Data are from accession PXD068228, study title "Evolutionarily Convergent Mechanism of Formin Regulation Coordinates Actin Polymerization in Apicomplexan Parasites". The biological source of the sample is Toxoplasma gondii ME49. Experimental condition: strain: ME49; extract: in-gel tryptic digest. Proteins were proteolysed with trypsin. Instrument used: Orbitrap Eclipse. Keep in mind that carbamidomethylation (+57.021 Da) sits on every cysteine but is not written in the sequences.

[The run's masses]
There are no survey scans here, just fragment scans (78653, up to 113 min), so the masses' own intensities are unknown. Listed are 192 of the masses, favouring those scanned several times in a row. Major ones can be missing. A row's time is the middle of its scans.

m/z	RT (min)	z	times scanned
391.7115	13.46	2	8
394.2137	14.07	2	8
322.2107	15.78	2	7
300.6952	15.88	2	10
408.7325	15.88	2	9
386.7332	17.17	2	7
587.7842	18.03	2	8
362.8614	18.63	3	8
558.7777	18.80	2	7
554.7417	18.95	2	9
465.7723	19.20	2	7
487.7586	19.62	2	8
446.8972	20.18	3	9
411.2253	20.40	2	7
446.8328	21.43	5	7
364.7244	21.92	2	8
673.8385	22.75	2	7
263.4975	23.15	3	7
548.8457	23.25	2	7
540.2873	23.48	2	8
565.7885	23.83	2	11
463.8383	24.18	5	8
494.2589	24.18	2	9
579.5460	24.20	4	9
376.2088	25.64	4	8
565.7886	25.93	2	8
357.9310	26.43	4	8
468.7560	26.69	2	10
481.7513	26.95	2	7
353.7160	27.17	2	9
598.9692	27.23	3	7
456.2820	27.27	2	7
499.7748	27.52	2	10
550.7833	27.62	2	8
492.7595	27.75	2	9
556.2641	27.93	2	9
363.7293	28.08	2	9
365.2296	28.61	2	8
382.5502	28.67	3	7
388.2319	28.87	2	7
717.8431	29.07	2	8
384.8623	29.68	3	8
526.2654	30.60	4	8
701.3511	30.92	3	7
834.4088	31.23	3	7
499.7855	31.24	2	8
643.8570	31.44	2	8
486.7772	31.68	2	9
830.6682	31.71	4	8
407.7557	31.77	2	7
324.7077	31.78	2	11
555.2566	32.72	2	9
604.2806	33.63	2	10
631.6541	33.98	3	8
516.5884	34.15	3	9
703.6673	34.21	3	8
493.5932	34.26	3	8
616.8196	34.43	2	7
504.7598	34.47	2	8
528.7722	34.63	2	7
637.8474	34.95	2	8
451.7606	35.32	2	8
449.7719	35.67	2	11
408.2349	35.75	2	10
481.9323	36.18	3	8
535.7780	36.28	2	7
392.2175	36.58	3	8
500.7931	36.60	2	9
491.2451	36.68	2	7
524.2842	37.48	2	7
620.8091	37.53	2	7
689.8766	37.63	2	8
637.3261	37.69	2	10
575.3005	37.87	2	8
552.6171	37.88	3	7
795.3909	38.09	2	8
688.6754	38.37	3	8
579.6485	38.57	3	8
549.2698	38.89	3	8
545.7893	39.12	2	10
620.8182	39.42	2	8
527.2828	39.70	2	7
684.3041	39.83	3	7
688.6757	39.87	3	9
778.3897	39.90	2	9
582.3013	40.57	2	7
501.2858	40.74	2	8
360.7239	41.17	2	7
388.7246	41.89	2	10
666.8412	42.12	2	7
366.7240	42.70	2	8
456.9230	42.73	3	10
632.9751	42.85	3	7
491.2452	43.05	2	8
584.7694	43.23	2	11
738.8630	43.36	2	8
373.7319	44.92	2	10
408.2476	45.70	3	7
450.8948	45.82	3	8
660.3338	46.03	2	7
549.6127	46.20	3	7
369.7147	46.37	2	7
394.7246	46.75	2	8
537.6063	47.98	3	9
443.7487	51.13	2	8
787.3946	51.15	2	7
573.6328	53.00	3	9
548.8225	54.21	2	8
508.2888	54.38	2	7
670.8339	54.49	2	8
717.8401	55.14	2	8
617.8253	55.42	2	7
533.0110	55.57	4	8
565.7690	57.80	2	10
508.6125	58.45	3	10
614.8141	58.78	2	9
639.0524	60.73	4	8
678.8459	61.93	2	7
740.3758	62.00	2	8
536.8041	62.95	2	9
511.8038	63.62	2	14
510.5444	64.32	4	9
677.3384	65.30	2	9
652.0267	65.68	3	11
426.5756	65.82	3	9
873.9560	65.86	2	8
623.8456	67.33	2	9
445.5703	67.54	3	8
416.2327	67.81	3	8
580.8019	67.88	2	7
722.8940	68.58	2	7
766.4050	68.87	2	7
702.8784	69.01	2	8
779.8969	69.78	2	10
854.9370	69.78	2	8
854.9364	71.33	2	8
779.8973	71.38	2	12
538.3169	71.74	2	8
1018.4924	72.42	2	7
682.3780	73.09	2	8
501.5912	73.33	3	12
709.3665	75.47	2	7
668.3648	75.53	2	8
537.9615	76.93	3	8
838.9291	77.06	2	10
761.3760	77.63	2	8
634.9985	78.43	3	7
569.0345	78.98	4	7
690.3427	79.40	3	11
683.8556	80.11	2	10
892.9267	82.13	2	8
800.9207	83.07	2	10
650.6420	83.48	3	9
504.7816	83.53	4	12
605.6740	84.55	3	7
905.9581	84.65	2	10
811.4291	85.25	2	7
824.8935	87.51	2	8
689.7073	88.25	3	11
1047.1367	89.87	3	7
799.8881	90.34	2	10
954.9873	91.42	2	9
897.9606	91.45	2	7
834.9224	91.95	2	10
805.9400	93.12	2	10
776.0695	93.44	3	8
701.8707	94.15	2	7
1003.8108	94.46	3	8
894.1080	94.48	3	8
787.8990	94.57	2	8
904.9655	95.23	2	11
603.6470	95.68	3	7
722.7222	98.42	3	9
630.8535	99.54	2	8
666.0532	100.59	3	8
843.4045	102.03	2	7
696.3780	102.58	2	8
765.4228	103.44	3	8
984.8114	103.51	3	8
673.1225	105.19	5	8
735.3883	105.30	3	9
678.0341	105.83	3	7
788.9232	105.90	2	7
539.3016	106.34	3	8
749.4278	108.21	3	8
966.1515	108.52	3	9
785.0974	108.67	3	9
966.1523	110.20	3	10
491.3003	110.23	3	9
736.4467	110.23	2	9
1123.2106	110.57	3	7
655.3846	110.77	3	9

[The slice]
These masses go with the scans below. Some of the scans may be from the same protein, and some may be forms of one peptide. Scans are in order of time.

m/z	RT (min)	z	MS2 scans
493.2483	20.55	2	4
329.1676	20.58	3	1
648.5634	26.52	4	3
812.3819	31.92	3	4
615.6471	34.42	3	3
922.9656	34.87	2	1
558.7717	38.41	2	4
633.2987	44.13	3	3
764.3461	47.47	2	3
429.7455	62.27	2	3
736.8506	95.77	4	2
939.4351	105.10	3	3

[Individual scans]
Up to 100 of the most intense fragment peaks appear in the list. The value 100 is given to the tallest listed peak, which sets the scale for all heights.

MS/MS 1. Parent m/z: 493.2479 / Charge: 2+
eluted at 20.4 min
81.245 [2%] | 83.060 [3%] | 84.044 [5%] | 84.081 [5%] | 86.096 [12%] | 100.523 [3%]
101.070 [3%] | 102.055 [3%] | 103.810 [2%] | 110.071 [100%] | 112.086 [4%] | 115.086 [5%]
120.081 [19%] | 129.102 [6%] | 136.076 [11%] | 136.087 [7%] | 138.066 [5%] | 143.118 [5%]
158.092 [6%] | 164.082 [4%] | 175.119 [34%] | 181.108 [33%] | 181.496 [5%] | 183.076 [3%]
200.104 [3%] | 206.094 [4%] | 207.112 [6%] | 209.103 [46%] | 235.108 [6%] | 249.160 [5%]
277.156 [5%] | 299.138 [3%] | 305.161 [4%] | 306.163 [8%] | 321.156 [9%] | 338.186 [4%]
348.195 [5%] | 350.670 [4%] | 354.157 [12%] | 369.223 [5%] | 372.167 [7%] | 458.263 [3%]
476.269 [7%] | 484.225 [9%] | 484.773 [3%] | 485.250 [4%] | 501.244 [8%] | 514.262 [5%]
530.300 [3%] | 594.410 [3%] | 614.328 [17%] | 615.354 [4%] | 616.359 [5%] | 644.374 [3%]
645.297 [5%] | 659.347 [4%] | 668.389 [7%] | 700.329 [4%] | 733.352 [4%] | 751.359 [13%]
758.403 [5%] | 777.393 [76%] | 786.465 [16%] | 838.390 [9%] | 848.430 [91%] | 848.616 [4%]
Fragment matches: {"L/I immonium": 86.096, "H immonium": 110.071, "R-NH3 immonium": 112.086, "Y immonium": 136.076, "y(1)-NH3": 158.092, "y(1)": 175.119, "a(2)": 181.108, "int(AY-CO)": 207.112, "b(2)": 209.103, "int(AY)": 235.108, "int(YI-CO)": 249.160, "int(YI)": 277.156, "y(2)-NH3": 321.156, "y(2)": 338.186, "b(3)-H2O": 354.157, "b(3)": 372.167, "b(4)": 485.250, "y(3)": 501.244, "y(4)": 614.328, "y(5)": 777.393, "y(6)": 848.430}
Best hit: HAYIYYR
Confidence in the match: almost certain, 99%
Could also be: none
From: Endonuclease/exonuclease/phosphatase family protein (TGME49_249030, A0A125YSS0)

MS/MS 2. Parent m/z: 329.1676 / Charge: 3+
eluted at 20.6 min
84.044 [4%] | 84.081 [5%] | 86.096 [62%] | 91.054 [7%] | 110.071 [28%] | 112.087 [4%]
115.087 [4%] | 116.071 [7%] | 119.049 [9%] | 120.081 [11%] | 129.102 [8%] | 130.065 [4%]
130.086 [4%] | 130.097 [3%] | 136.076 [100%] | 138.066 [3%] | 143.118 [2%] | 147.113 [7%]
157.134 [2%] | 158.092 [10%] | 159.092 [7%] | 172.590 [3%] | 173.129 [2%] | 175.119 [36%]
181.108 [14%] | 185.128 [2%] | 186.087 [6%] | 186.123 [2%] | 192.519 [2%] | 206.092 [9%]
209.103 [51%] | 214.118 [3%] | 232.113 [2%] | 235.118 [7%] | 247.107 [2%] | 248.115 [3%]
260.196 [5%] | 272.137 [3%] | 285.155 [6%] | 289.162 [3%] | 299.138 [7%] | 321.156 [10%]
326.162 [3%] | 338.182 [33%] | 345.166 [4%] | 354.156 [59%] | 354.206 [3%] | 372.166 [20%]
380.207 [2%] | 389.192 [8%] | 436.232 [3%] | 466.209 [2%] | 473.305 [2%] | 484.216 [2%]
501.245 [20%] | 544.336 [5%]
The same neutral mass as scan 1, at another charge and at about the same time. Recurring here: scan 1's b(2), b(3), y(1), y(2) and y(3).
Fragment matches: {"L/I immonium": 86.096, "H immonium": 110.071, "R-NH3 immonium": 112.087, "Y immonium": 136.076, "y(1)-NH3": 158.092, "y(1)": 175.119, "a(2)": 181.108, "b(2)": 209.103, "y(2)-NH3": 321.156, "y(2)": 338.182, "b(3)-H2O": 354.156, "b(3)": 372.166, "y(3)-NH3": 484.216, "y(3)": 501.245}
Best hit: HAYIYYR
Confidence in the match: almost certain, 99%
Could also be: none
From: Endonuclease/exonuclease/phosphatase family protein (TGME49_249030, A0A125YSS0)

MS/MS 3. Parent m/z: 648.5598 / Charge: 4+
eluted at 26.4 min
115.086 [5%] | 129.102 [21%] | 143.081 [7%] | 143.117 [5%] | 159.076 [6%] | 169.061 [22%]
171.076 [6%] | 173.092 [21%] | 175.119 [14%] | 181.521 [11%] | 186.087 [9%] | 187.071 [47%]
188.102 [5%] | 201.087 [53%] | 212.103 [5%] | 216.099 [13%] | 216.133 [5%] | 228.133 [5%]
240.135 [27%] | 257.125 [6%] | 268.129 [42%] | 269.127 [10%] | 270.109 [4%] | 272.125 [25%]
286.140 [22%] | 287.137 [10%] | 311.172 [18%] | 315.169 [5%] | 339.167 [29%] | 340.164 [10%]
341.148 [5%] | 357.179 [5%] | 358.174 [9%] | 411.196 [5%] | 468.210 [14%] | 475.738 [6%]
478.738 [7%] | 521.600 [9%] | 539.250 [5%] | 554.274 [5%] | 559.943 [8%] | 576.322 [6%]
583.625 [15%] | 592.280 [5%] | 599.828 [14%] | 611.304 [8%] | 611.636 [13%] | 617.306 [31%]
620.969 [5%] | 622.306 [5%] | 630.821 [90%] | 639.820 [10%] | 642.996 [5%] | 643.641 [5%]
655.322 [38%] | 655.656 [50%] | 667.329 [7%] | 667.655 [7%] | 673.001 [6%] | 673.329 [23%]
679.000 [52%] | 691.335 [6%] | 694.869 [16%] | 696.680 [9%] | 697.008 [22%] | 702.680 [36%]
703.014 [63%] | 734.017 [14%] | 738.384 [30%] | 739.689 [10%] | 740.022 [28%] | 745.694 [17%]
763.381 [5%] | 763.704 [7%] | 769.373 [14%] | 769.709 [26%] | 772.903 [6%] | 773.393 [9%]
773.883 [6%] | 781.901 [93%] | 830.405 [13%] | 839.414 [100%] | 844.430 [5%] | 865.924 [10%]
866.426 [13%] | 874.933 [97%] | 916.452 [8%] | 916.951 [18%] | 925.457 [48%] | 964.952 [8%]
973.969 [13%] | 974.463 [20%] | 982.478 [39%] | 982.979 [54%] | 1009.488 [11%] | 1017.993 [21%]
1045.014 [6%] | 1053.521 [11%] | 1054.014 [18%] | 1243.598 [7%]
Fragment matches: {"int(AA-CO)": 115.086, "int(AA)": 143.081, "a(2)": 159.076, "b(2)-H2O": 169.061, "int(TA)": 173.092, "y(1)": 175.119, "int(AN)": 186.087, "b(2)": 187.071, "int(NT-CO)": 188.102, "int(AE)": 201.087, "int(PN)": 212.103, "int(NT)": 216.099, "int(SK)": 216.133, "int(GVA)": 228.133, "int(AAN)": 257.125, "b(3)-H2O": 268.129, "int(ANT-H2O)": 269.127, "int(AEA)": 272.125, "b(3)": 286.140, "int(ANT)": 287.137, "int(PNV)": 311.172, "b(4)-H2O": 339.167, "b(4)": 357.179, "int(AANT)": 358.174, "b(5)-H2O": 468.210, "y(9) 2+": 475.738, "y(15) 3+": 521.600, "b(6)-H2O": 539.250, "y(16) 3+": 559.943, "y(5)": 576.322, "y(17) 3+": 583.625, "y(18) 3+": 617.306, "y(12)-NH3 2+": 622.306, "y(12) 2+": 630.821, "y(19) 3+": 655.322, "y(19) 3+ 13C": 655.656, "y(20) 3+": 679.000, "y(13) 2+": 694.869, "y(21) 3+": 702.680, "y(21) 3+ 13C": 703.014, "y(14) 2+": 738.384, "y(22) 3+": 745.694, "y(23) 3+": 769.373, "y(23) 3+ 13C": 769.709, "y(15)-NH3 2+": 773.393, "y(15) 2+": 781.901, "y(16)-H2O 2+": 830.405, "y(16) 2+": 839.414, "y(17)-H2O 2+": 865.924, "y(17)-NH3 2+": 866.426, "y(17) 2+": 874.933, "y(18)-H2O 2+": 916.452, "y(18)-NH3 2+": 916.951, "y(18) 2+": 925.457, "y(19)-NH3 2+": 973.969, "y(19)-NH3 2+ 13C": 974.463, "y(19) 2+": 982.478, "y(19) 2+ 13C": 982.979, "y(20)-NH3 2+": 1009.488, "y(20) 2+": 1017.993, "y(21) 2+": 1053.521, "y(21) 2+ 13C": 1054.014, "y(12)-NH3": 1243.598}
Best hit: EGVAEAANTADSSKPNVSASESASRR
Confidence in the match: highly likely, 90%
Could also be: none
From: Endonuclease/exonuclease/phosphatase family protein (TGME49_249030, A0A125YSS0)

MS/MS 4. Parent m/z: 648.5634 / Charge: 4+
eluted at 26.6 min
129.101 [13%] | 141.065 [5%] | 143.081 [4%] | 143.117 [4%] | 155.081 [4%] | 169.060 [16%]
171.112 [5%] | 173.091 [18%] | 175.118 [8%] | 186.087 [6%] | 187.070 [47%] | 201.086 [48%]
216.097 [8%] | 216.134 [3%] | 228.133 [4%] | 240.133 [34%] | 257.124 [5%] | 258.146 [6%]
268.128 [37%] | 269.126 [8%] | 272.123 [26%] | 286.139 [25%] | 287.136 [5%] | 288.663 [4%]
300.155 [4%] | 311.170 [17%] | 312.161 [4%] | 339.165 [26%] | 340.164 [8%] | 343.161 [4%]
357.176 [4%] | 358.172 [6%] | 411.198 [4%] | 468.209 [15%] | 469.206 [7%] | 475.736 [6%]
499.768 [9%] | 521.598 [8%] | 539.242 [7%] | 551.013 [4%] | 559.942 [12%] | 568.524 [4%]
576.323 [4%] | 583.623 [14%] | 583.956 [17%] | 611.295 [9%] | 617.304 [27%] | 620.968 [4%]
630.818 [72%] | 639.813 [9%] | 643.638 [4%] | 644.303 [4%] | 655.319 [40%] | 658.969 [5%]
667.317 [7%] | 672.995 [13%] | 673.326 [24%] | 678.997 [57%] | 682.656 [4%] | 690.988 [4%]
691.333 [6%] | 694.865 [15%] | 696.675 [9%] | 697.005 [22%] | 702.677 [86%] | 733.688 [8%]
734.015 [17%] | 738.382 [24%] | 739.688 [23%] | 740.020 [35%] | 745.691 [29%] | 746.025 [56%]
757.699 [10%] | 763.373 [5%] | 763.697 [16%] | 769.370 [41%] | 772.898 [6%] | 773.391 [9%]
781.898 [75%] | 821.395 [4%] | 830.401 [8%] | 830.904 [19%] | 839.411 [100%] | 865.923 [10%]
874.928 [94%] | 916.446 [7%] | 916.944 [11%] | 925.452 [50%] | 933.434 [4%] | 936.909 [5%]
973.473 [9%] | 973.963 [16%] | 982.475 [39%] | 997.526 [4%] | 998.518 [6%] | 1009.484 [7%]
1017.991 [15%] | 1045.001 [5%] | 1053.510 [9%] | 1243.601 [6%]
Same precursor as scan 3 and at about the same time. Shared peaks include scan 3's y(19) 2+, y(19) 3+, y(20) 2+, y(20) 3+, y(21) 2+, y(21) 3+, y(22) 3+ and y(23) 3+.
Fragment matches: {"int(AA)": 143.081, "int(VA-CO)": 143.117, "int(TA-H2O)": 155.081, "b(2)-H2O": 169.060, "int(VA)": 171.112, "int(TA)": 173.091, "y(1)": 175.118, "int(AN)": 186.087, "b(2)": 187.070, "int(AE)": 201.086, "int(NT)": 216.097, "int(SK)": 216.134, "int(GVA)": 228.133, "int(AAN)": 257.124, "a(3)": 258.146, "b(3)-H2O": 268.128, "int(ANT-H2O)": 269.126, "int(AEA)": 272.123, "b(3)": 286.139, "int(ANT)": 287.136, "y(5) 2+": 288.663, "int(VAE)": 300.155, "int(PNV)": 311.170, "b(4)-H2O": 339.165, "int(AEAA)": 343.161, "b(4)": 357.176, "int(AANT)": 358.172, "b(5)-H2O": 468.209, "y(9) 2+": 475.736, "y(15) 3+": 521.598, "b(6)-H2O": 539.242, "y(16) 3+": 559.942, "y(5)": 576.323, "y(17) 3+": 583.623, "y(17) 3+ 13C": 583.956, "y(18) 3+": 617.304, "y(12) 2+": 630.818, "precursor-NH3 4+": 644.303, "y(19) 3+": 655.319, "y(20) 3+": 678.997, "y(13) 2+": 694.865, "y(21) 3+": 702.677, "y(14) 2+": 738.382, "y(22) 3+": 745.691, "y(22) 3+ 13C": 746.025, "y(23) 3+": 769.370, "y(15)-H2O 2+": 772.898, "y(15)-NH3 2+": 773.391, "y(15) 2+": 781.898, "b(17) 2+": 821.395, "y(16)-H2O 2+": 830.401, "y(16)-NH3 2+": 830.904, "y(16) 2+": 839.411, "y(17)-H2O 2+": 865.923, "y(17) 2+": 874.928, "y(18)-H2O 2+": 916.446, "y(18)-NH3 2+": 916.944, "y(18) 2+": 925.452, "y(9)-NH3": 933.434, "y(19)-H2O 2+": 973.473, "y(19)-NH3 2+": 973.963, "y(19) 2+": 982.475, "y(20)-NH3 2+": 1009.484, "y(20) 2+": 1017.991, "y(21)-NH3 2+": 1045.001, "y(21) 2+": 1053.510, "y(12)-NH3": 1243.601}
Best hit: EGVAEAANTADSSKPNVSASESASRR
Confidence in the match: almost certain, 99%
Could also be: none
From: Endonuclease/exonuclease/phosphatase family protein (TGME49_249030, A0A125YSS0)

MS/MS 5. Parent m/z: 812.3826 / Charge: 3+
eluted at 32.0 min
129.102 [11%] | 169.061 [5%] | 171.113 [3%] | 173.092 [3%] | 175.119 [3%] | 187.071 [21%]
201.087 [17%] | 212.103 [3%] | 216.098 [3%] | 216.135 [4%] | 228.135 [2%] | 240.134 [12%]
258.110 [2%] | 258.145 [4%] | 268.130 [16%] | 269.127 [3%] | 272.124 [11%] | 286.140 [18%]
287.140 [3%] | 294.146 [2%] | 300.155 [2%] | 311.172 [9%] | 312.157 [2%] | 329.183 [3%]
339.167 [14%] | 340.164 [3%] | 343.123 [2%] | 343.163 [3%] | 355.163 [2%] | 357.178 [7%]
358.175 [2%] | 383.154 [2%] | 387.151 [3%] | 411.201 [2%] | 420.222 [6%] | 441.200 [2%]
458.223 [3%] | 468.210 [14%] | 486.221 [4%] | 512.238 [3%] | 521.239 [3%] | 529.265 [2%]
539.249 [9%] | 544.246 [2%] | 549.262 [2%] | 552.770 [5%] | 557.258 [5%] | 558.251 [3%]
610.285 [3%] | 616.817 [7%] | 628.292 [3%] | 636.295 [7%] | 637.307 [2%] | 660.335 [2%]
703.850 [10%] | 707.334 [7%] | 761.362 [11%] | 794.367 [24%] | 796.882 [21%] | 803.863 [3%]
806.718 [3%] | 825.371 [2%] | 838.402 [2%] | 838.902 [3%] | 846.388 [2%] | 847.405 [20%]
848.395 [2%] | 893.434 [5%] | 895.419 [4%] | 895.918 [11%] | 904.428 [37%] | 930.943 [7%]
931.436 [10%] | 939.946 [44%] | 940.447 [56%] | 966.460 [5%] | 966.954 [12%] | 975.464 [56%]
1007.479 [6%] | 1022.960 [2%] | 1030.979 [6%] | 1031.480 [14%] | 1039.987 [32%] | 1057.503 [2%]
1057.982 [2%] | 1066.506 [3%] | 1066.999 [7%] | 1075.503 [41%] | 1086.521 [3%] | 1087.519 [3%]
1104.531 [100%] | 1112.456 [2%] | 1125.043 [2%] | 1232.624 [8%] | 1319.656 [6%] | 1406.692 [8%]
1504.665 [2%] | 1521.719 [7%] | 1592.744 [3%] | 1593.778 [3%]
Compared with scan 3, the neutral mass is about 156.08 Da lighter. The peaks in common include scan 3's b(2), b(3), b(4) and y(1). Moved by the same mass, divided by the ion's charge: scan 3's y(12) 2+ to 552.770 (y(11) 2+ here), y(13) 2+ to 616.817 (y(12) 2+ here), y(14) 2+ to 660.335 (y(13) 2+ here), y(15) 2+ to 703.850 (y(14) 2+ here), y(16) 2+ to 761.362 (y(15) 2+ here).
Fragment matches: {"b(2)-H2O": 169.061, "int(VA)": 171.113, "int(TA)": 173.092, "y(1)": 175.119, "b(2)": 187.071, "int(AE)": 201.087, "int(PN)": 212.103, "int(NT)": 216.098, "int(SK)": 216.135, "int(GVA)": 228.135, "a(3)": 258.145, "b(3)-H2O": 268.130, "int(AEA)": 272.124, "b(3)": 286.140, "int(VAE)": 300.155, "int(PNV)": 311.172, "a(4)": 329.183, "b(4)-H2O": 339.167, "int(AEAA)": 343.163, "b(4)": 357.178, "int(AANT)": 358.175, "y(4)": 420.222, "a(5)": 458.223, "b(5)-H2O": 468.210, "b(5)": 486.221, "a(6)": 529.265, "b(6)-H2O": 539.249, "y(5)": 549.262, "y(11) 2+": 552.770, "b(6)": 557.258, "b(7)-H2O": 610.285, "y(12) 2+": 616.817, "b(7)": 628.292, "y(6)": 636.295, "y(13) 2+": 660.335, "y(14) 2+": 703.850, "y(7)": 707.334, "y(15) 2+": 761.362, "y(8)": 794.367, "y(16) 2+": 796.882, "b(9)-H2O": 825.371, "y(17)-H2O 2+": 838.402, "y(17)-H2O 2+ 13C": 838.902, "y(17) 2+": 847.405, "y(9)": 893.434, "y(18)-H2O 2+": 895.419, "y(18)-NH3 2+": 895.918, "y(18) 2+": 904.428, "y(19)-H2O 2+": 930.943, "y(19)-NH3 2+": 931.436, "y(19) 2+": 939.946, "y(19) 2+ 13C": 940.447, "y(20)-H2O 2+": 966.460, "y(20)-NH3 2+": 966.954, "y(20) 2+": 975.464, "y(10)": 1007.479, "y(21)-H2O 2+": 1030.979, "y(21)-NH3 2+": 1031.480, "y(21) 2+": 1039.987, "y(22)-H2O 2+": 1066.506, "y(22)-NH3 2+": 1066.999, "y(22) 2+": 1075.503, "y(11)-H2O": 1086.521, "y(11)-H2O 13C": 1087.519, "y(11)": 1104.531, "y(23) 2+": 1125.043, "y(12)": 1232.624, "y(13)": 1319.656, "y(14)": 1406.692, "y(15)": 1521.719, "y(16)": 1592.744}
Best hit: EGVAEAANTADSSKPNVSASESASR
Confidence in the match: almost certain, 99%
Could also be: none
From: Endonuclease/exonuclease/phosphatase family protein (TGME49_249030, A0A125YSS0)

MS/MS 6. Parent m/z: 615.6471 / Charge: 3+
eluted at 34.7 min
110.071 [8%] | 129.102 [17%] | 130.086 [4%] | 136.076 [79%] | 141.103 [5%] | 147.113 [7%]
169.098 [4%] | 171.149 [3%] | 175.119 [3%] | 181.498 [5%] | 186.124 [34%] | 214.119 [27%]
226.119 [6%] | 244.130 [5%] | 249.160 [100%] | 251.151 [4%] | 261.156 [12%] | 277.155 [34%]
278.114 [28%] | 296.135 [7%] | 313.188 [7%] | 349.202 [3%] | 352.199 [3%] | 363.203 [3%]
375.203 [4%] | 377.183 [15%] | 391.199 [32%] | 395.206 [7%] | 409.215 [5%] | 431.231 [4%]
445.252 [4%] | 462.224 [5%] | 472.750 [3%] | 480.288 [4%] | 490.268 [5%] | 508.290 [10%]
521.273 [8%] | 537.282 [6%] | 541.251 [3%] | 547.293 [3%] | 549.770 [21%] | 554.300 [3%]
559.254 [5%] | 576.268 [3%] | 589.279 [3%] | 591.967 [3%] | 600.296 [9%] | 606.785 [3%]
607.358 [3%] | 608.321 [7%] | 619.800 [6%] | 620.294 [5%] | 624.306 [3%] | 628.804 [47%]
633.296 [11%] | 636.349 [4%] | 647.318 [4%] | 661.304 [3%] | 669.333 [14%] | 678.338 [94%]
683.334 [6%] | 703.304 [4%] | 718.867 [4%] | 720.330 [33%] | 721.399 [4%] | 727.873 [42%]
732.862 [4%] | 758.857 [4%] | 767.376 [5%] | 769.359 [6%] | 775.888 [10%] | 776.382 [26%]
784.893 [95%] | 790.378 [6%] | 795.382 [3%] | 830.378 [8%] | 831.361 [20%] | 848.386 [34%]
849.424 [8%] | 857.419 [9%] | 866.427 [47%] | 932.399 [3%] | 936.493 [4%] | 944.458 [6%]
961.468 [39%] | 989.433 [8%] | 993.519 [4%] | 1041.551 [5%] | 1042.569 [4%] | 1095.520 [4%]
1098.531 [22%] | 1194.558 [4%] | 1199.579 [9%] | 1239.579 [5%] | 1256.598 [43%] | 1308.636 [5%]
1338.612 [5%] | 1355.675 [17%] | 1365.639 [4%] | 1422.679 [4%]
Fragment matches: {"H immonium": 110.071, "y(1)-H2O": 129.102, "y(1)-NH3": 130.086, "Y immonium": 136.076, "y(1)": 147.113, "int(NV-CO)": 186.124, "int(NV)": 214.119, "y(2)-NH3": 244.130, "a(2)": 249.160, "int(HL)": 251.151, "y(2)": 261.156, "b(2)": 277.155, "int(YN)": 278.114, "int(GTH)": 296.135, "int(NVV)": 313.188, "int(THL)": 352.199, "a(3)": 363.203, "y(3)": 375.203, "int(YNV)": 377.183, "b(3)": 391.199, "int(VGTH)": 395.206, "b(4)": 490.268, "y(10)-NH3 2+": 541.251, "y(10) 2+": 549.770, "b(10)-H2O 2+": 554.300, "y(11) 2+": 600.296, "y(12)-H2O 2+": 619.800, "y(12)-NH3 2+": 620.294, "y(12) 2+": 628.804, "y(6)": 633.296, "y(13)-H2O 2+": 669.333, "y(13) 2+": 678.338, "y(7)-NH3": 703.304, "y(14)-H2O 2+": 718.867, "y(7)": 720.330, "y(14) 2+": 727.873, "y(15)-H2O 2+": 775.888, "y(15)-NH3 2+": 776.382, "y(15) 2+": 784.893, "y(8)-H2O": 830.378, "y(8)-NH3": 831.361, "y(8)": 848.386, "y(16)-H2O 2+": 857.419, "y(16) 2+": 866.427, "y(9)": 961.468, "y(10)": 1098.531, "y(11)": 1199.579, "y(12)-NH3": 1239.579, "y(12)": 1256.598, "y(13)": 1355.675}
Best hit: IYNVVGTHLQSGNSNNK
Confidence in the match: almost certain, 99%
Could also be: none
From: Endonuclease/exonuclease/phosphatase family protein (TGME49_249030, A0A125YSS0)

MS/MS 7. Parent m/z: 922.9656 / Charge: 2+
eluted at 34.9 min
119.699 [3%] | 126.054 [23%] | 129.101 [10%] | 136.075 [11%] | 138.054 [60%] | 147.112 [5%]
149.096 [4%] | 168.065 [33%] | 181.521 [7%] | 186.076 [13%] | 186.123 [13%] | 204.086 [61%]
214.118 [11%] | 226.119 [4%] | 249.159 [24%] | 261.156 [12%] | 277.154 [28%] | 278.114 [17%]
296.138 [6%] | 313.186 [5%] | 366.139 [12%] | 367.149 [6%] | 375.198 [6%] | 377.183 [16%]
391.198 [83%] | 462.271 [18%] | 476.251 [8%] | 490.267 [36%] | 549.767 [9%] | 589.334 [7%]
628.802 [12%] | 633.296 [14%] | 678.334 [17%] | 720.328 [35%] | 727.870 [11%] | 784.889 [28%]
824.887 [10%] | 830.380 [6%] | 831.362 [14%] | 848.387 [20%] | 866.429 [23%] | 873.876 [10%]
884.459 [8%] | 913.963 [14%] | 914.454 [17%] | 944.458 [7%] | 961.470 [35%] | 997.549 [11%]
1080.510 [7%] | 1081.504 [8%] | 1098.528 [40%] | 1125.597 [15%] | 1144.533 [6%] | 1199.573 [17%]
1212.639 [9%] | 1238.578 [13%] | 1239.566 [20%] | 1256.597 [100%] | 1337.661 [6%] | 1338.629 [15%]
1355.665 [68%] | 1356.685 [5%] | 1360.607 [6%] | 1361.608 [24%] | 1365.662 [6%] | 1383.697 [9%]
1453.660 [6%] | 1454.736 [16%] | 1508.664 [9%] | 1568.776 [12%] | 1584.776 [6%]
The same neutral mass as scan 6, at another charge and at about the same time. Shared peaks include scan 6's y(11), y(12), y(12) 2+, y(13), y(13) 2+, y(14) 2+, y(15) 2+ and y(16) 2+.
Fragment matches: {"y(1)-H2O": 129.101, "Y immonium": 136.075, "y(1)": 147.112, "int(NV-CO)": 186.123, "int(NV)": 214.118, "a(2)": 249.159, "y(2)": 261.156, "b(2)": 277.154, "int(YN)": 278.114, "int(GTH)": 296.138, "int(NVV)": 313.186, "y(3)": 375.198, "int(YNV)": 377.183, "b(3)": 391.198, "a(4)": 462.271, "int(YNVV)": 476.251, "b(4)": 490.267, "y(10) 2+": 549.767, "b(5)": 589.334, "y(12) 2+": 628.802, "y(6)": 633.296, "y(13) 2+": 678.334, "y(7)": 720.328, "y(14) 2+": 727.870, "y(15) 2+": 784.889, "y(8)-H2O": 830.380, "y(8)-NH3": 831.362, "y(8)": 848.387, "y(16) 2+": 866.429, "b(8)": 884.459, "precursor-H2O 2+": 913.963, "precursor-NH3 2+": 914.454, "y(9)": 961.470, "b(9)": 997.549, "y(10)-H2O": 1080.510, "y(10)-NH3": 1081.504, "y(10)": 1098.528, "b(10)": 1125.597, "y(11)": 1199.573, "b(11)": 1212.639, "y(12)-H2O": 1238.578, "y(12)-NH3": 1239.566, "y(12)": 1256.597, "y(13)-H2O": 1337.661, "y(13)-NH3": 1338.629, "y(13)": 1355.665, "b(13)": 1383.697, "y(14)": 1454.736, "y(15)": 1568.776, "b(15)": 1584.776}
Best hit: IYNVVGTHLQSGNSNNK
Confidence in the match: almost certain, 99%
Could also be: none
From: Endonuclease/exonuclease/phosphatase family protein (TGME49_249030, A0A125YSS0)

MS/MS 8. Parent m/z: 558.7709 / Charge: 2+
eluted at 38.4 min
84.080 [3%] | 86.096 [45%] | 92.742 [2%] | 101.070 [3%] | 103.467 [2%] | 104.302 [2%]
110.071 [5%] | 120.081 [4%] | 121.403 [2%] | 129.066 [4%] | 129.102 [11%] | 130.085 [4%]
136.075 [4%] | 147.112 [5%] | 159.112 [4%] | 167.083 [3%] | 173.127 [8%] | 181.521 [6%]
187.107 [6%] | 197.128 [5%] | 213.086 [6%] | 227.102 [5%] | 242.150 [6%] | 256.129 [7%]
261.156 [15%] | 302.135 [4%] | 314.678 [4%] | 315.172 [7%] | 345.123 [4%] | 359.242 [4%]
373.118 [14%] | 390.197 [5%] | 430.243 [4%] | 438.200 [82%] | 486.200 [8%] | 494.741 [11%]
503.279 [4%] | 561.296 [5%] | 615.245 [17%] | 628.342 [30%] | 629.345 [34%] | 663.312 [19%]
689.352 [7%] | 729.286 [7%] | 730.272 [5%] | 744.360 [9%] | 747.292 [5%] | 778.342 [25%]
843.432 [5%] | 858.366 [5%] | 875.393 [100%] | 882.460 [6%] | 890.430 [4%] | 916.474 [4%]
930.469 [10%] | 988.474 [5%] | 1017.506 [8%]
Fragment matches: {"K-NH3 immonium": 84.080, "L/I immonium": 86.096, "a(2)": 101.070, "b(2)": 129.066, "y(1)-H2O": 129.102, "y(1)-NH3": 130.085, "y(1)": 147.112, "int(PD)": 213.086, "b(3)": 242.150, "y(2)": 261.156, "int(PDC)": 373.118, "y(3)": 390.197, "y(7) 2+": 438.200, "int(LPDC)": 486.200, "y(8) 2+": 494.741, "y(4)": 503.279, "int(PDCLE)": 615.245, "y(5)": 663.312, "int(PDCLEN)": 729.286, "y(6)": 778.342, "y(7)-NH3": 858.366, "y(7)": 875.393, "y(8)": 988.474}
Best hit: GALPDCLENK
Confidence in the match: almost certain, 99%
Could also be: none
From: Endonuclease/exonuclease/phosphatase family protein (TGME49_249030, A0A125YSS0)

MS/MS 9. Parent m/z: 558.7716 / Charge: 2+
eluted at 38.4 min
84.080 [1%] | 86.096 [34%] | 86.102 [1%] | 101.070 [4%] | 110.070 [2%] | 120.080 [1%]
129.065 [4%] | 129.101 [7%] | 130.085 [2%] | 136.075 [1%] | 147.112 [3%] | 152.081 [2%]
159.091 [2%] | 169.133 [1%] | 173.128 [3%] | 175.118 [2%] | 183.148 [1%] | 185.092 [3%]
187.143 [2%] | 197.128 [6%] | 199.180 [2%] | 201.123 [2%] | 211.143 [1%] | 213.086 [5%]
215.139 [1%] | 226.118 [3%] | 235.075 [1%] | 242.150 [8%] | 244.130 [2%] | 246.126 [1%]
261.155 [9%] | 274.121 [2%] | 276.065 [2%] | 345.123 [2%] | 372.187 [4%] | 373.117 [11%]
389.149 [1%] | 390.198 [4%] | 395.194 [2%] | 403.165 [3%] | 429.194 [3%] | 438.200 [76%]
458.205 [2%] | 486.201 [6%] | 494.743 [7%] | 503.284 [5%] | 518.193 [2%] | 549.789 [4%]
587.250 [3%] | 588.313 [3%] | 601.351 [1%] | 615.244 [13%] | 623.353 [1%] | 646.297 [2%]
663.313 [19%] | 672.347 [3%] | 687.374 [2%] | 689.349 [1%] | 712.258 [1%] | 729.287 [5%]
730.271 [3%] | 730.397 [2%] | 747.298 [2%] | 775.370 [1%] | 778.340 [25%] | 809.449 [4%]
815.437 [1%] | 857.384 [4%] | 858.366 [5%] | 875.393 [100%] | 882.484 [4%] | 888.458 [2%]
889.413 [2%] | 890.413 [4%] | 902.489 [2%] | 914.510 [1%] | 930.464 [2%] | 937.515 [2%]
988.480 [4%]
The same precursor as scan 8 and at about the same time. Recurring here: scan 8's y(3), y(4), y(5), y(6), y(7), y(7) 2+, y(8) and y(8) 2+.
Fragment matches: {"K-NH3 immonium": 84.080, "L/I immonium": 86.096, "a(2)": 101.070, "b(2)": 129.065, "y(1)-H2O": 129.101, "y(1)-NH3": 130.085, "y(1)": 147.112, "int(LP-CO)": 183.148, "int(PD-CO)": 185.092, "int(LP)": 211.143, "int(PD)": 213.086, "b(3)": 242.150, "y(2)-NH3": 244.130, "int(CL-CO)": 246.126, "y(2)": 261.155, "int(CL)": 274.121, "int(DC)": 276.065, "y(3)-H2O": 372.187, "int(PDC)": 373.117, "int(DCL)": 389.149, "y(3)": 390.198, "int(CLE)": 403.165, "y(7)-H2O 2+": 429.194, "y(7) 2+": 438.200, "int(LPDC)": 486.201, "y(8) 2+": 494.743, "y(4)": 503.284, "int(DCLE)": 518.193, "int(PDCLE)": 615.244, "y(5)": 663.313, "int(PDCLEN)": 729.287, "y(6)": 778.340, "y(7)-H2O": 857.384, "y(7)-NH3": 858.366, "y(7)": 875.393, "y(8)": 988.480}
Best hit: GALPDCLENK
Confidence in the match: almost certain, 99%
Could also be: none
From: Endonuclease/exonuclease/phosphatase family protein (TGME49_249030, A0A125YSS0)

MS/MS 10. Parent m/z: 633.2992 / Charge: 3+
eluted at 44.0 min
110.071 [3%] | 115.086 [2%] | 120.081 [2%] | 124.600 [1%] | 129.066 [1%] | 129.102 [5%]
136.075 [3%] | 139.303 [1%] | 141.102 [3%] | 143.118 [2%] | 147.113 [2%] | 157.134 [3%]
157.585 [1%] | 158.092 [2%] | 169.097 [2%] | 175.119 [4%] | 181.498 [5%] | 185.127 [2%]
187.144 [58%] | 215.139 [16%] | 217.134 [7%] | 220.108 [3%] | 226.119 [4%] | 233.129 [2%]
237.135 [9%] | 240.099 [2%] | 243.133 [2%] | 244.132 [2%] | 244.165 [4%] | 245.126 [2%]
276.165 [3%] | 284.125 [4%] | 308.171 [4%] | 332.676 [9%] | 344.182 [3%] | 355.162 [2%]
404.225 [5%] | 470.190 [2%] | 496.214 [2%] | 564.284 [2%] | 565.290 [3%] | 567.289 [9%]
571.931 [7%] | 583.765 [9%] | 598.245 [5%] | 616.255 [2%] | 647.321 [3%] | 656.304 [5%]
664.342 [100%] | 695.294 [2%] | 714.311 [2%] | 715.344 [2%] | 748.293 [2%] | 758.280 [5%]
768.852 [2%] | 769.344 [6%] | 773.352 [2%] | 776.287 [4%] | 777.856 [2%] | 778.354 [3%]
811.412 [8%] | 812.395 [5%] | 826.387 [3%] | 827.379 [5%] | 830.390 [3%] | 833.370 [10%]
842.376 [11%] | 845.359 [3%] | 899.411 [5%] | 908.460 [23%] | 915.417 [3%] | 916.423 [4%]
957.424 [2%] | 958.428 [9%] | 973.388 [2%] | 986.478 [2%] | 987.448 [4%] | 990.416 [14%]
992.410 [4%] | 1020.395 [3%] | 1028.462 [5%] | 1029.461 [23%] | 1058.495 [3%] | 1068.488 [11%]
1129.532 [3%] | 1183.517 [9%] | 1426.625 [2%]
Fragment matches: {"F immonium": 120.081, "Y immonium": 136.075, "y(1)-NH3": 158.092, "y(1)": 175.119, "a(2)": 187.144, "b(2)": 215.139, "int(LE)": 243.133, "int(DK)": 244.132, "y(2)": 276.165, "y(5) 2+": 332.676, "b(3)": 344.182, "y(3)": 404.225, "y(4)": 567.289, "y(5)-NH3": 647.321, "y(10) 2+": 656.304, "y(5)": 664.342, "y(12)-H2O 2+": 768.852, "y(12)-NH3 2+": 769.344, "y(12) 2+": 777.856, "y(12) 2+ 13C": 778.354, "y(6)": 811.412, "b(7)": 830.390, "y(13)-H2O 2+": 833.370, "y(13) 2+": 842.376, "y(7)": 908.460, "b(8)-NH3": 973.388, "b(8)": 990.416, "y(8)": 1068.488, "y(9)": 1183.517, "y(11)": 1426.625}
Best hit: TLEQDKDCPFPYQTR
Confidence in the match: almost certain, 99%
Could also be: none
From: Endonuclease/exonuclease/phosphatase family protein (TGME49_249030, A0A125YSS0)
Probably mixed in: VHAMFDGFQGR [z=2] - b(2) 237.135, b(3) 308.171, y(7) 826.387, y(8) 957.424, y(9) 1028.462

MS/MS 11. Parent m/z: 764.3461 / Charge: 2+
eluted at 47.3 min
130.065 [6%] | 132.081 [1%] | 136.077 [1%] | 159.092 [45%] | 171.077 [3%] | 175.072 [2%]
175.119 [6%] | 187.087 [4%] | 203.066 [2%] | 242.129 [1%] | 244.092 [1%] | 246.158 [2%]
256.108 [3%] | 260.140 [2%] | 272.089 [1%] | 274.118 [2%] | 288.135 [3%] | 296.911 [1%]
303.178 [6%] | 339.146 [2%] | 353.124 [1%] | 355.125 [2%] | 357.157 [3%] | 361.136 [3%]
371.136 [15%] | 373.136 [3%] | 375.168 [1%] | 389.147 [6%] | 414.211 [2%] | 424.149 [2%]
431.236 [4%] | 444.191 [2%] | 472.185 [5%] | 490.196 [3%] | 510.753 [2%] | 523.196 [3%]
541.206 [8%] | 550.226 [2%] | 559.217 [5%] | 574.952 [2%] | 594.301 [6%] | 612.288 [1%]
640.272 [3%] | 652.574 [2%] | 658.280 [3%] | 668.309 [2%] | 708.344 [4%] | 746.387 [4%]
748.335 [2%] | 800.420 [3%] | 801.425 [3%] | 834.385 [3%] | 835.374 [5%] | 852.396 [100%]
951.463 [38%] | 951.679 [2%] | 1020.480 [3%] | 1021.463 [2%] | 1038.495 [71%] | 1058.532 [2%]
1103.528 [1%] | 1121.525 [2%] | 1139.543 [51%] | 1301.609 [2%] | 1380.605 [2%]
Fragment matches: {"Y immonium": 136.077, "W immonium": 159.092, "a(2)": 175.072, "y(1)": 175.119, "b(2)": 203.066, "y(2)": 246.158, "int(SW-H2O)": 256.108, "int(WT-CO)": 260.140, "int(SW)": 274.118, "int(WT)": 288.135, "y(3)": 303.178, "int(SWT-H2O)": 357.157, "b(3)-H2O": 371.136, "int(SWT)": 375.168, "b(3)": 389.147, "y(4)-NH3": 414.211, "y(4)": 431.236, "b(4)-H2O": 472.185, "b(4)": 490.196, "y(10)-H2O 2+": 510.753, "b(5)-H2O": 559.217, "y(5)": 594.301, "b(6)-H2O": 658.280, "y(6)": 708.344, "y(7)-NH3": 748.335, "y(8)-H2O": 834.385, "y(8)-NH3": 835.374, "y(8)": 852.396, "y(9)": 951.463, "y(10)-H2O": 1020.480, "y(10)-NH3": 1021.463, "y(10)": 1038.495, "y(11)-H2O": 1121.525, "y(11)": 1139.543}
Best hit: DSWTSVSGNYQGAR
Confidence in the match: almost certain, 99%
Could also be: none
From: Endonuclease/exonuclease/phosphatase family protein (TGME49_249030, A0A125YSS0)

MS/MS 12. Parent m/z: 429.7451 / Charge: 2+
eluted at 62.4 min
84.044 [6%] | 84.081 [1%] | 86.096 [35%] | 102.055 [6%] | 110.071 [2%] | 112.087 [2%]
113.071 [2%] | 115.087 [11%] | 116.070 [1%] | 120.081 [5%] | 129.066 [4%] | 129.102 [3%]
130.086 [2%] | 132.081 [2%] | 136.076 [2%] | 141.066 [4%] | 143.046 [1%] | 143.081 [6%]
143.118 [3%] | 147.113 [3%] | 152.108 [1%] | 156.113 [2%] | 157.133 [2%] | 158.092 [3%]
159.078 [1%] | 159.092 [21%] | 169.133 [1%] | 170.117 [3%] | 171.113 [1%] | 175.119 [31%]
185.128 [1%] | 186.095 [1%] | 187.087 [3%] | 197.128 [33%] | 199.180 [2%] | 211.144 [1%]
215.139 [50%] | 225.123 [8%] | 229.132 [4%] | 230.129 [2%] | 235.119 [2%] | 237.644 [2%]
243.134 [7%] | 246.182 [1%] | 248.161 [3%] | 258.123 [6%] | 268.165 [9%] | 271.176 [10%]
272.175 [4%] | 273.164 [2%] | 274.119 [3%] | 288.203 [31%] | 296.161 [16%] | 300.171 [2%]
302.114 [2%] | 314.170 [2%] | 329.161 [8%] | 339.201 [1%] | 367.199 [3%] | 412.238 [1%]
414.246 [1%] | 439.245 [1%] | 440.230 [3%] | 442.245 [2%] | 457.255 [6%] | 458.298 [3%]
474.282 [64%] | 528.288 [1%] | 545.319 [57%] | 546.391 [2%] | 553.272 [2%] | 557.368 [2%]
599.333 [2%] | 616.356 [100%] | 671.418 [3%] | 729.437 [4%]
Fragment matches: {"E-H2O immonium": 84.044, "L/I immonium": 86.096, "a(1)": 102.055, "R-NH3 immonium": 112.087, "int(AA-CO)": 115.087, "int(AA)": 143.081, "int(LA-CO)": 157.133, "y(1)-NH3": 158.092, "W immonium": 159.092, "y(1)": 175.119, "int(LA)": 185.128, "a(2)": 215.139, "b(2)-H2O": 225.123, "int(AW-CO)": 230.129, "b(2)": 243.134, "int(AW)": 258.123, "y(2)-NH3": 271.176, "y(4) 2+": 273.164, "y(2)": 288.203, "b(3)-H2O": 296.161, "y(5)-NH3 2+": 300.171, "b(3)": 314.170, "int(AAW)": 329.161, "b(4)-H2O": 367.199, "int(LAAW)": 442.245, "y(3)-NH3": 457.255, "y(3)": 474.282, "y(4)-NH3": 528.288, "y(4)": 545.319, "b(5)-H2O": 553.272, "y(5)-NH3": 599.333, "y(5)": 616.356, "y(6)": 729.437}
Best hit: ELAAWLR
Confidence in the match: almost certain, 99%
Could also be: none
From: Endonuclease/exonuclease/phosphatase family protein (TGME49_249030, A0A125YSS0)

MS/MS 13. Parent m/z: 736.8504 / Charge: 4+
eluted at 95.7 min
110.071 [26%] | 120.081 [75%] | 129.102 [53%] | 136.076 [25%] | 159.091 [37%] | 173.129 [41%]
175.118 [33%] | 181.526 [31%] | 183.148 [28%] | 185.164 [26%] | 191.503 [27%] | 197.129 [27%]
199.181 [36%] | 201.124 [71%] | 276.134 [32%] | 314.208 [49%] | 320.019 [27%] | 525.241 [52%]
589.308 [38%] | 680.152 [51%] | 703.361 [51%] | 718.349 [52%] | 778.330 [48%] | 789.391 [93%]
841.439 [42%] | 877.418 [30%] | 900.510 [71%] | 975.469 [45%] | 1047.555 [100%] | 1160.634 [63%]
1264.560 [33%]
Fragment matches: {"F immonium": 120.081, "Y immonium": 136.076, "W immonium": 159.091, "y(1)": 175.118, "y(4)": 589.308, "b(12) 2+": 703.361, "y(5)": 718.349, "y(6)": 789.391, "y(7)": 975.469, "y(9)": 1264.560}
Best hit: KVSESYRPDVMIFQECWAEEVWR
Confidence in the match: highly likely, 90%
Could also be: none
From: Endonuclease/exonuclease/phosphatase family protein (TGME49_249030, A0A125YSS0)

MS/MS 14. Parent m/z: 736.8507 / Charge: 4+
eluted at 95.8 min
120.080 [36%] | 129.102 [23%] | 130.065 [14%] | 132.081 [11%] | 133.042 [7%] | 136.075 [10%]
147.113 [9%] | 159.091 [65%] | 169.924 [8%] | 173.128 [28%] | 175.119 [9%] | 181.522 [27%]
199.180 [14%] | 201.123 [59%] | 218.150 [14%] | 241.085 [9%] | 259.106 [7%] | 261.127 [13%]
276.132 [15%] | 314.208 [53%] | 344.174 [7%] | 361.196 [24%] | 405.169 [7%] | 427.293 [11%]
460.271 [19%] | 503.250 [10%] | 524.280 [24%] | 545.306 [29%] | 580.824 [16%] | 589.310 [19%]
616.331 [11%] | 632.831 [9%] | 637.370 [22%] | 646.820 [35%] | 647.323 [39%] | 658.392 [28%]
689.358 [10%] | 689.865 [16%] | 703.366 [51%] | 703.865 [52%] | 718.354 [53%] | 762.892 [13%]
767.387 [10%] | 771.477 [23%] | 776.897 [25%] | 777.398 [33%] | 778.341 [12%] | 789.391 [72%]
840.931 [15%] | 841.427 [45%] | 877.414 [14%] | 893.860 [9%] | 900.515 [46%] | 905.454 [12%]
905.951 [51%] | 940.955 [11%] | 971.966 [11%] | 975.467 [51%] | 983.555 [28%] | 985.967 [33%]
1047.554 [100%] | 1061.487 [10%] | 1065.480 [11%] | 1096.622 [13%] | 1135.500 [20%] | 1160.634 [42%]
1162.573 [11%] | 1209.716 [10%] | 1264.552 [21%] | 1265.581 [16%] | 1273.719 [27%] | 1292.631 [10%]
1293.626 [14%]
Same precursor as scan 13 and at about the same time. Shared peaks include scan 13's b(12) 2+, y(1), y(4), y(5), y(6), y(7) and y(9).
Fragment matches: {"F immonium": 120.080, "C(cam) immonium": 133.042, "Y immonium": 136.075, "W immonium": 159.091, "y(1)": 175.119, "y(2)-NH3": 344.174, "y(2)": 361.196, "y(3)": 460.271, "y(4)": 589.310, "b(11) 2+": 646.820, "b(11) 2+ 13C": 647.323, "b(12) 2+": 703.366, "b(12) 2+ 13C": 703.865, "y(5)": 718.354, "b(13) 2+": 776.897, "b(13) 2+ 13C": 777.398, "y(6)": 789.391, "b(14) 2+": 840.931, "y(20) 3+": 877.414, "b(15) 2+": 905.454, "y(7)": 975.467, "y(8)": 1135.500, "y(9)": 1264.552, "b(11)": 1292.631, "b(11) 13C": 1293.626}
Best hit: KVSESYRPDVMIFQECWAEEVWR
Confidence in the match: almost certain, 99%
Could also be: none
From: Endonuclease/exonuclease/phosphatase family protein (TGME49_249030, A0A125YSS0)

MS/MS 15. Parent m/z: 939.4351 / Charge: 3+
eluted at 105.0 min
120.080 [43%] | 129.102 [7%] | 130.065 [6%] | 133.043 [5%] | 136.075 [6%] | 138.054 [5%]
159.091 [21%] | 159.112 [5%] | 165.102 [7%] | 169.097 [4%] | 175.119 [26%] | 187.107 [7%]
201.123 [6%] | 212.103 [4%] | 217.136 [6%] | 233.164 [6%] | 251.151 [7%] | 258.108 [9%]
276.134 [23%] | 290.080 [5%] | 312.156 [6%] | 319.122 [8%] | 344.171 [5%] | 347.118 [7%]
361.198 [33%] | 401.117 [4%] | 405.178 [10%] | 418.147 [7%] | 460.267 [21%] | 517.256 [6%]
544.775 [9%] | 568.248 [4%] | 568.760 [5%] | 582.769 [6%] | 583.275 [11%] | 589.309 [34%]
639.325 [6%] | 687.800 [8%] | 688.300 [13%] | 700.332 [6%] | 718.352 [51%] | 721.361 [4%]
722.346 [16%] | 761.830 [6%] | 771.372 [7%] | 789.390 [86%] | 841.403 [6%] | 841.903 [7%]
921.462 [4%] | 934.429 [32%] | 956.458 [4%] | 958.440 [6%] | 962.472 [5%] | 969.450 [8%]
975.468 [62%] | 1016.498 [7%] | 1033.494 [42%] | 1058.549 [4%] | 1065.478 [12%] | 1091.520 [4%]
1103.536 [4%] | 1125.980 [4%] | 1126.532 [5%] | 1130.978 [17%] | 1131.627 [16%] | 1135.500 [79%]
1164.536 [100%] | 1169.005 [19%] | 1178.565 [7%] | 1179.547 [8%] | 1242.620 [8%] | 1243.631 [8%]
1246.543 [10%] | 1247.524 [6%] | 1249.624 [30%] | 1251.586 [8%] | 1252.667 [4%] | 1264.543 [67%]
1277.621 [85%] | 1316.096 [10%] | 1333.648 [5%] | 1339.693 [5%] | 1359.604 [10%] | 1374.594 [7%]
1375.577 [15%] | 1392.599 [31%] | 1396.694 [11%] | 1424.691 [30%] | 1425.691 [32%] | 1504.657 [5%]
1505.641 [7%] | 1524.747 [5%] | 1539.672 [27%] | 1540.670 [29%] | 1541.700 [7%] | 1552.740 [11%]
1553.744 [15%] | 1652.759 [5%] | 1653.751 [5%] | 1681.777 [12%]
Relative to scan 13, the neutral mass is about 128.09 Da lighter. Recurring here: that scan's y(1), y(4), y(5), y(6), y(7) and y(9).
Fragment matches: {"F immonium": 120.080, "C(cam) immonium": 133.043, "Y immonium": 136.075, "W immonium": 159.091, "a(2)": 159.112, "b(2)-H2O": 169.097, "y(1)": 175.119, "b(2)": 187.107, "int(QE)": 258.108, "int(FQ)": 276.134, "int(EC)": 290.080, "int(PDV)": 312.156, "int(CW-CO)": 319.122, "y(2)-NH3": 344.171, "int(CW)": 347.118, "y(2)": 361.198, "int(FQE)": 405.178, "y(3)": 460.267, "b(9) 2+": 517.256, "y(8) 2+": 568.248, "b(10) 2+": 582.769, "y(4)": 589.309, "y(10)-H2O 2+": 687.800, "y(10)-H2O 2+ 13C": 688.300, "y(5)": 718.352, "b(6)": 722.346, "y(11)-NH3 2+": 761.830, "y(6)-H2O": 771.372, "y(6)": 789.390, "b(14) 2+": 841.403, "b(14) 2+ 13C": 841.903, "b(8)": 934.429, "y(7)-NH3": 958.440, "y(7)": 975.468, "b(9)": 1033.494, "y(8)": 1135.500, "b(10)": 1164.536, "y(9)-NH3": 1247.524, "a(11)": 1249.624, "y(9)": 1264.543, "b(11)": 1277.621, "y(10)-H2O": 1374.594, "y(10)-NH3": 1375.577, "y(10)": 1392.599, "a(12)": 1396.694, "b(12)": 1424.691, "b(12) 13C": 1425.691, "a(13)": 1524.747, "y(11)": 1539.672, "y(11) 13C": 1540.670, "b(13)": 1552.740, "b(13) 13C": 1553.744, "y(12)": 1652.759, "y(12) 13C": 1653.751, "b(14)": 1681.777}
Best hit: VSESYRPDVMIFQECWAEEVWR
Confidence in the match: almost certain, 99%
Could also be: none
From: Endonuclease/exonuclease/phosphatase family protein (TGME49_249030, A0A125YSS0)

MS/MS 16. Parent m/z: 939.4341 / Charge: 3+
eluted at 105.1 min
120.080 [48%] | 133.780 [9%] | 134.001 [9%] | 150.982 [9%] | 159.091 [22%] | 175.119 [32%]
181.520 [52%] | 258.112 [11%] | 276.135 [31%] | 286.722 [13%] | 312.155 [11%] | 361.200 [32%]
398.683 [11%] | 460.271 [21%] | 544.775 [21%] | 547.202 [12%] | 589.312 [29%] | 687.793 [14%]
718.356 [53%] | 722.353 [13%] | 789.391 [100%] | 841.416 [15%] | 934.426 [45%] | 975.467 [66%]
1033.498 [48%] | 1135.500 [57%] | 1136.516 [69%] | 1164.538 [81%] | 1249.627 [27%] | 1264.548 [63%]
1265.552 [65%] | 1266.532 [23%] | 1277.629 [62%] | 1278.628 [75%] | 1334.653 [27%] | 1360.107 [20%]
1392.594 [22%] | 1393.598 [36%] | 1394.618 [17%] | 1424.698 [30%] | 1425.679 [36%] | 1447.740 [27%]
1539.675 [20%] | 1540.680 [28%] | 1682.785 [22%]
Same precursor as scan 15 and at about the same time. Shared peaks include scan 15's y(4), y(5), y(6), y(7), y(8), y(9), y(10) and y(11).
Fragment matches: {"F immonium": 120.080, "W immonium": 159.091, "y(1)": 175.119, "int(FQ)": 276.135, "int(PDV)": 312.155, "y(2)": 361.200, "y(3)": 460.271, "int(ECWA)": 547.202, "y(4)": 589.312, "y(10)-H2O 2+": 687.793, "y(5)": 718.356, "b(6)": 722.353, "y(6)": 789.391, "b(8)": 934.426, "y(7)": 975.467, "b(9)": 1033.498, "y(8)": 1135.500, "b(10)": 1164.538, "a(11)": 1249.627, "y(9)": 1264.548, "y(9) 13C": 1265.552, "b(11)": 1277.629, "b(11) 13C": 1278.628, "y(10)": 1392.594, "y(10) 13C": 1393.598, "b(12)": 1424.698, "y(11)": 1539.675, "y(11) 13C": 1540.680}
Best hit: VSESYRPDVMIFQECWAEEVWR
Confidence in the match: almost certain, 99%
Could also be: none
From: Endonuclease/exonuclease/phosphatase family protein (TGME49_249030, A0A125YSS0)

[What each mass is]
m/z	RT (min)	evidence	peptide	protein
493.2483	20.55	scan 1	HAYIYYR	Endonuclease/exonuclease/phosphatase family protein (A0A125YSS0)
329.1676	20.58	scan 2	HAYIYYR	Endonuclease/exonuclease/phosphatase family protein (A0A125YSS0)
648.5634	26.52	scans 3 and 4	EGVAEAANTADSSKPNVSASESASRR	Endonuclease/exonuclease/phosphatase family protein (A0A125YSS0)
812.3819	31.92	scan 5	EGVAEAANTADSSKPNVSASESASR	Endonuclease/exonuclease/phosphatase family protein (A0A125YSS0)
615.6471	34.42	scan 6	IYNVVGTHLQSGNSNNK	Endonuclease/exonuclease/phosphatase family protein (A0A125YSS0)
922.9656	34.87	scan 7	IYNVVGTHLQSGNSNNK	Endonuclease/exonuclease/phosphatase family protein (A0A125YSS0)
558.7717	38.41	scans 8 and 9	GALPDCLENK	Endonuclease/exonuclease/phosphatase family protein (A0A125YSS0)
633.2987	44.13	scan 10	TLEQDKDCPFPYQTR	Endonuclease/exonuclease/phosphatase family protein (A0A125YSS0)
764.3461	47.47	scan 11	DSWTSVSGNYQGAR	Endonuclease/exonuclease/phosphatase family protein (A0A125YSS0)
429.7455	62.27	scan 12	ELAAWLR	Endonuclease/exonuclease/phosphatase family protein (A0A125YSS0)
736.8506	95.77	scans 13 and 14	KVSESYRPDVMIFQECWAEEVWR	Endonuclease/exonuclease/phosphatase family protein (A0A125YSS0)
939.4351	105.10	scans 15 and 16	VSESYRPDVMIFQECWAEEVWR	Endonuclease/exonuclease/phosphatase family protein (A0A125YSS0)

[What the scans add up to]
- Scans 1, 2, 3, 4, 5, 6, 7, 8, 9, 10, 11, 12, 13, 14, 15 and 16: 10 peptides of Endonuclease/exonuclease/phosphatase family protein (TGME49_249030, A0A125YSS0). These scans cover residues 123-145, 149-163, 222-247, 250-263, 280-296, 309-325 and 333-339 of its 541 residues.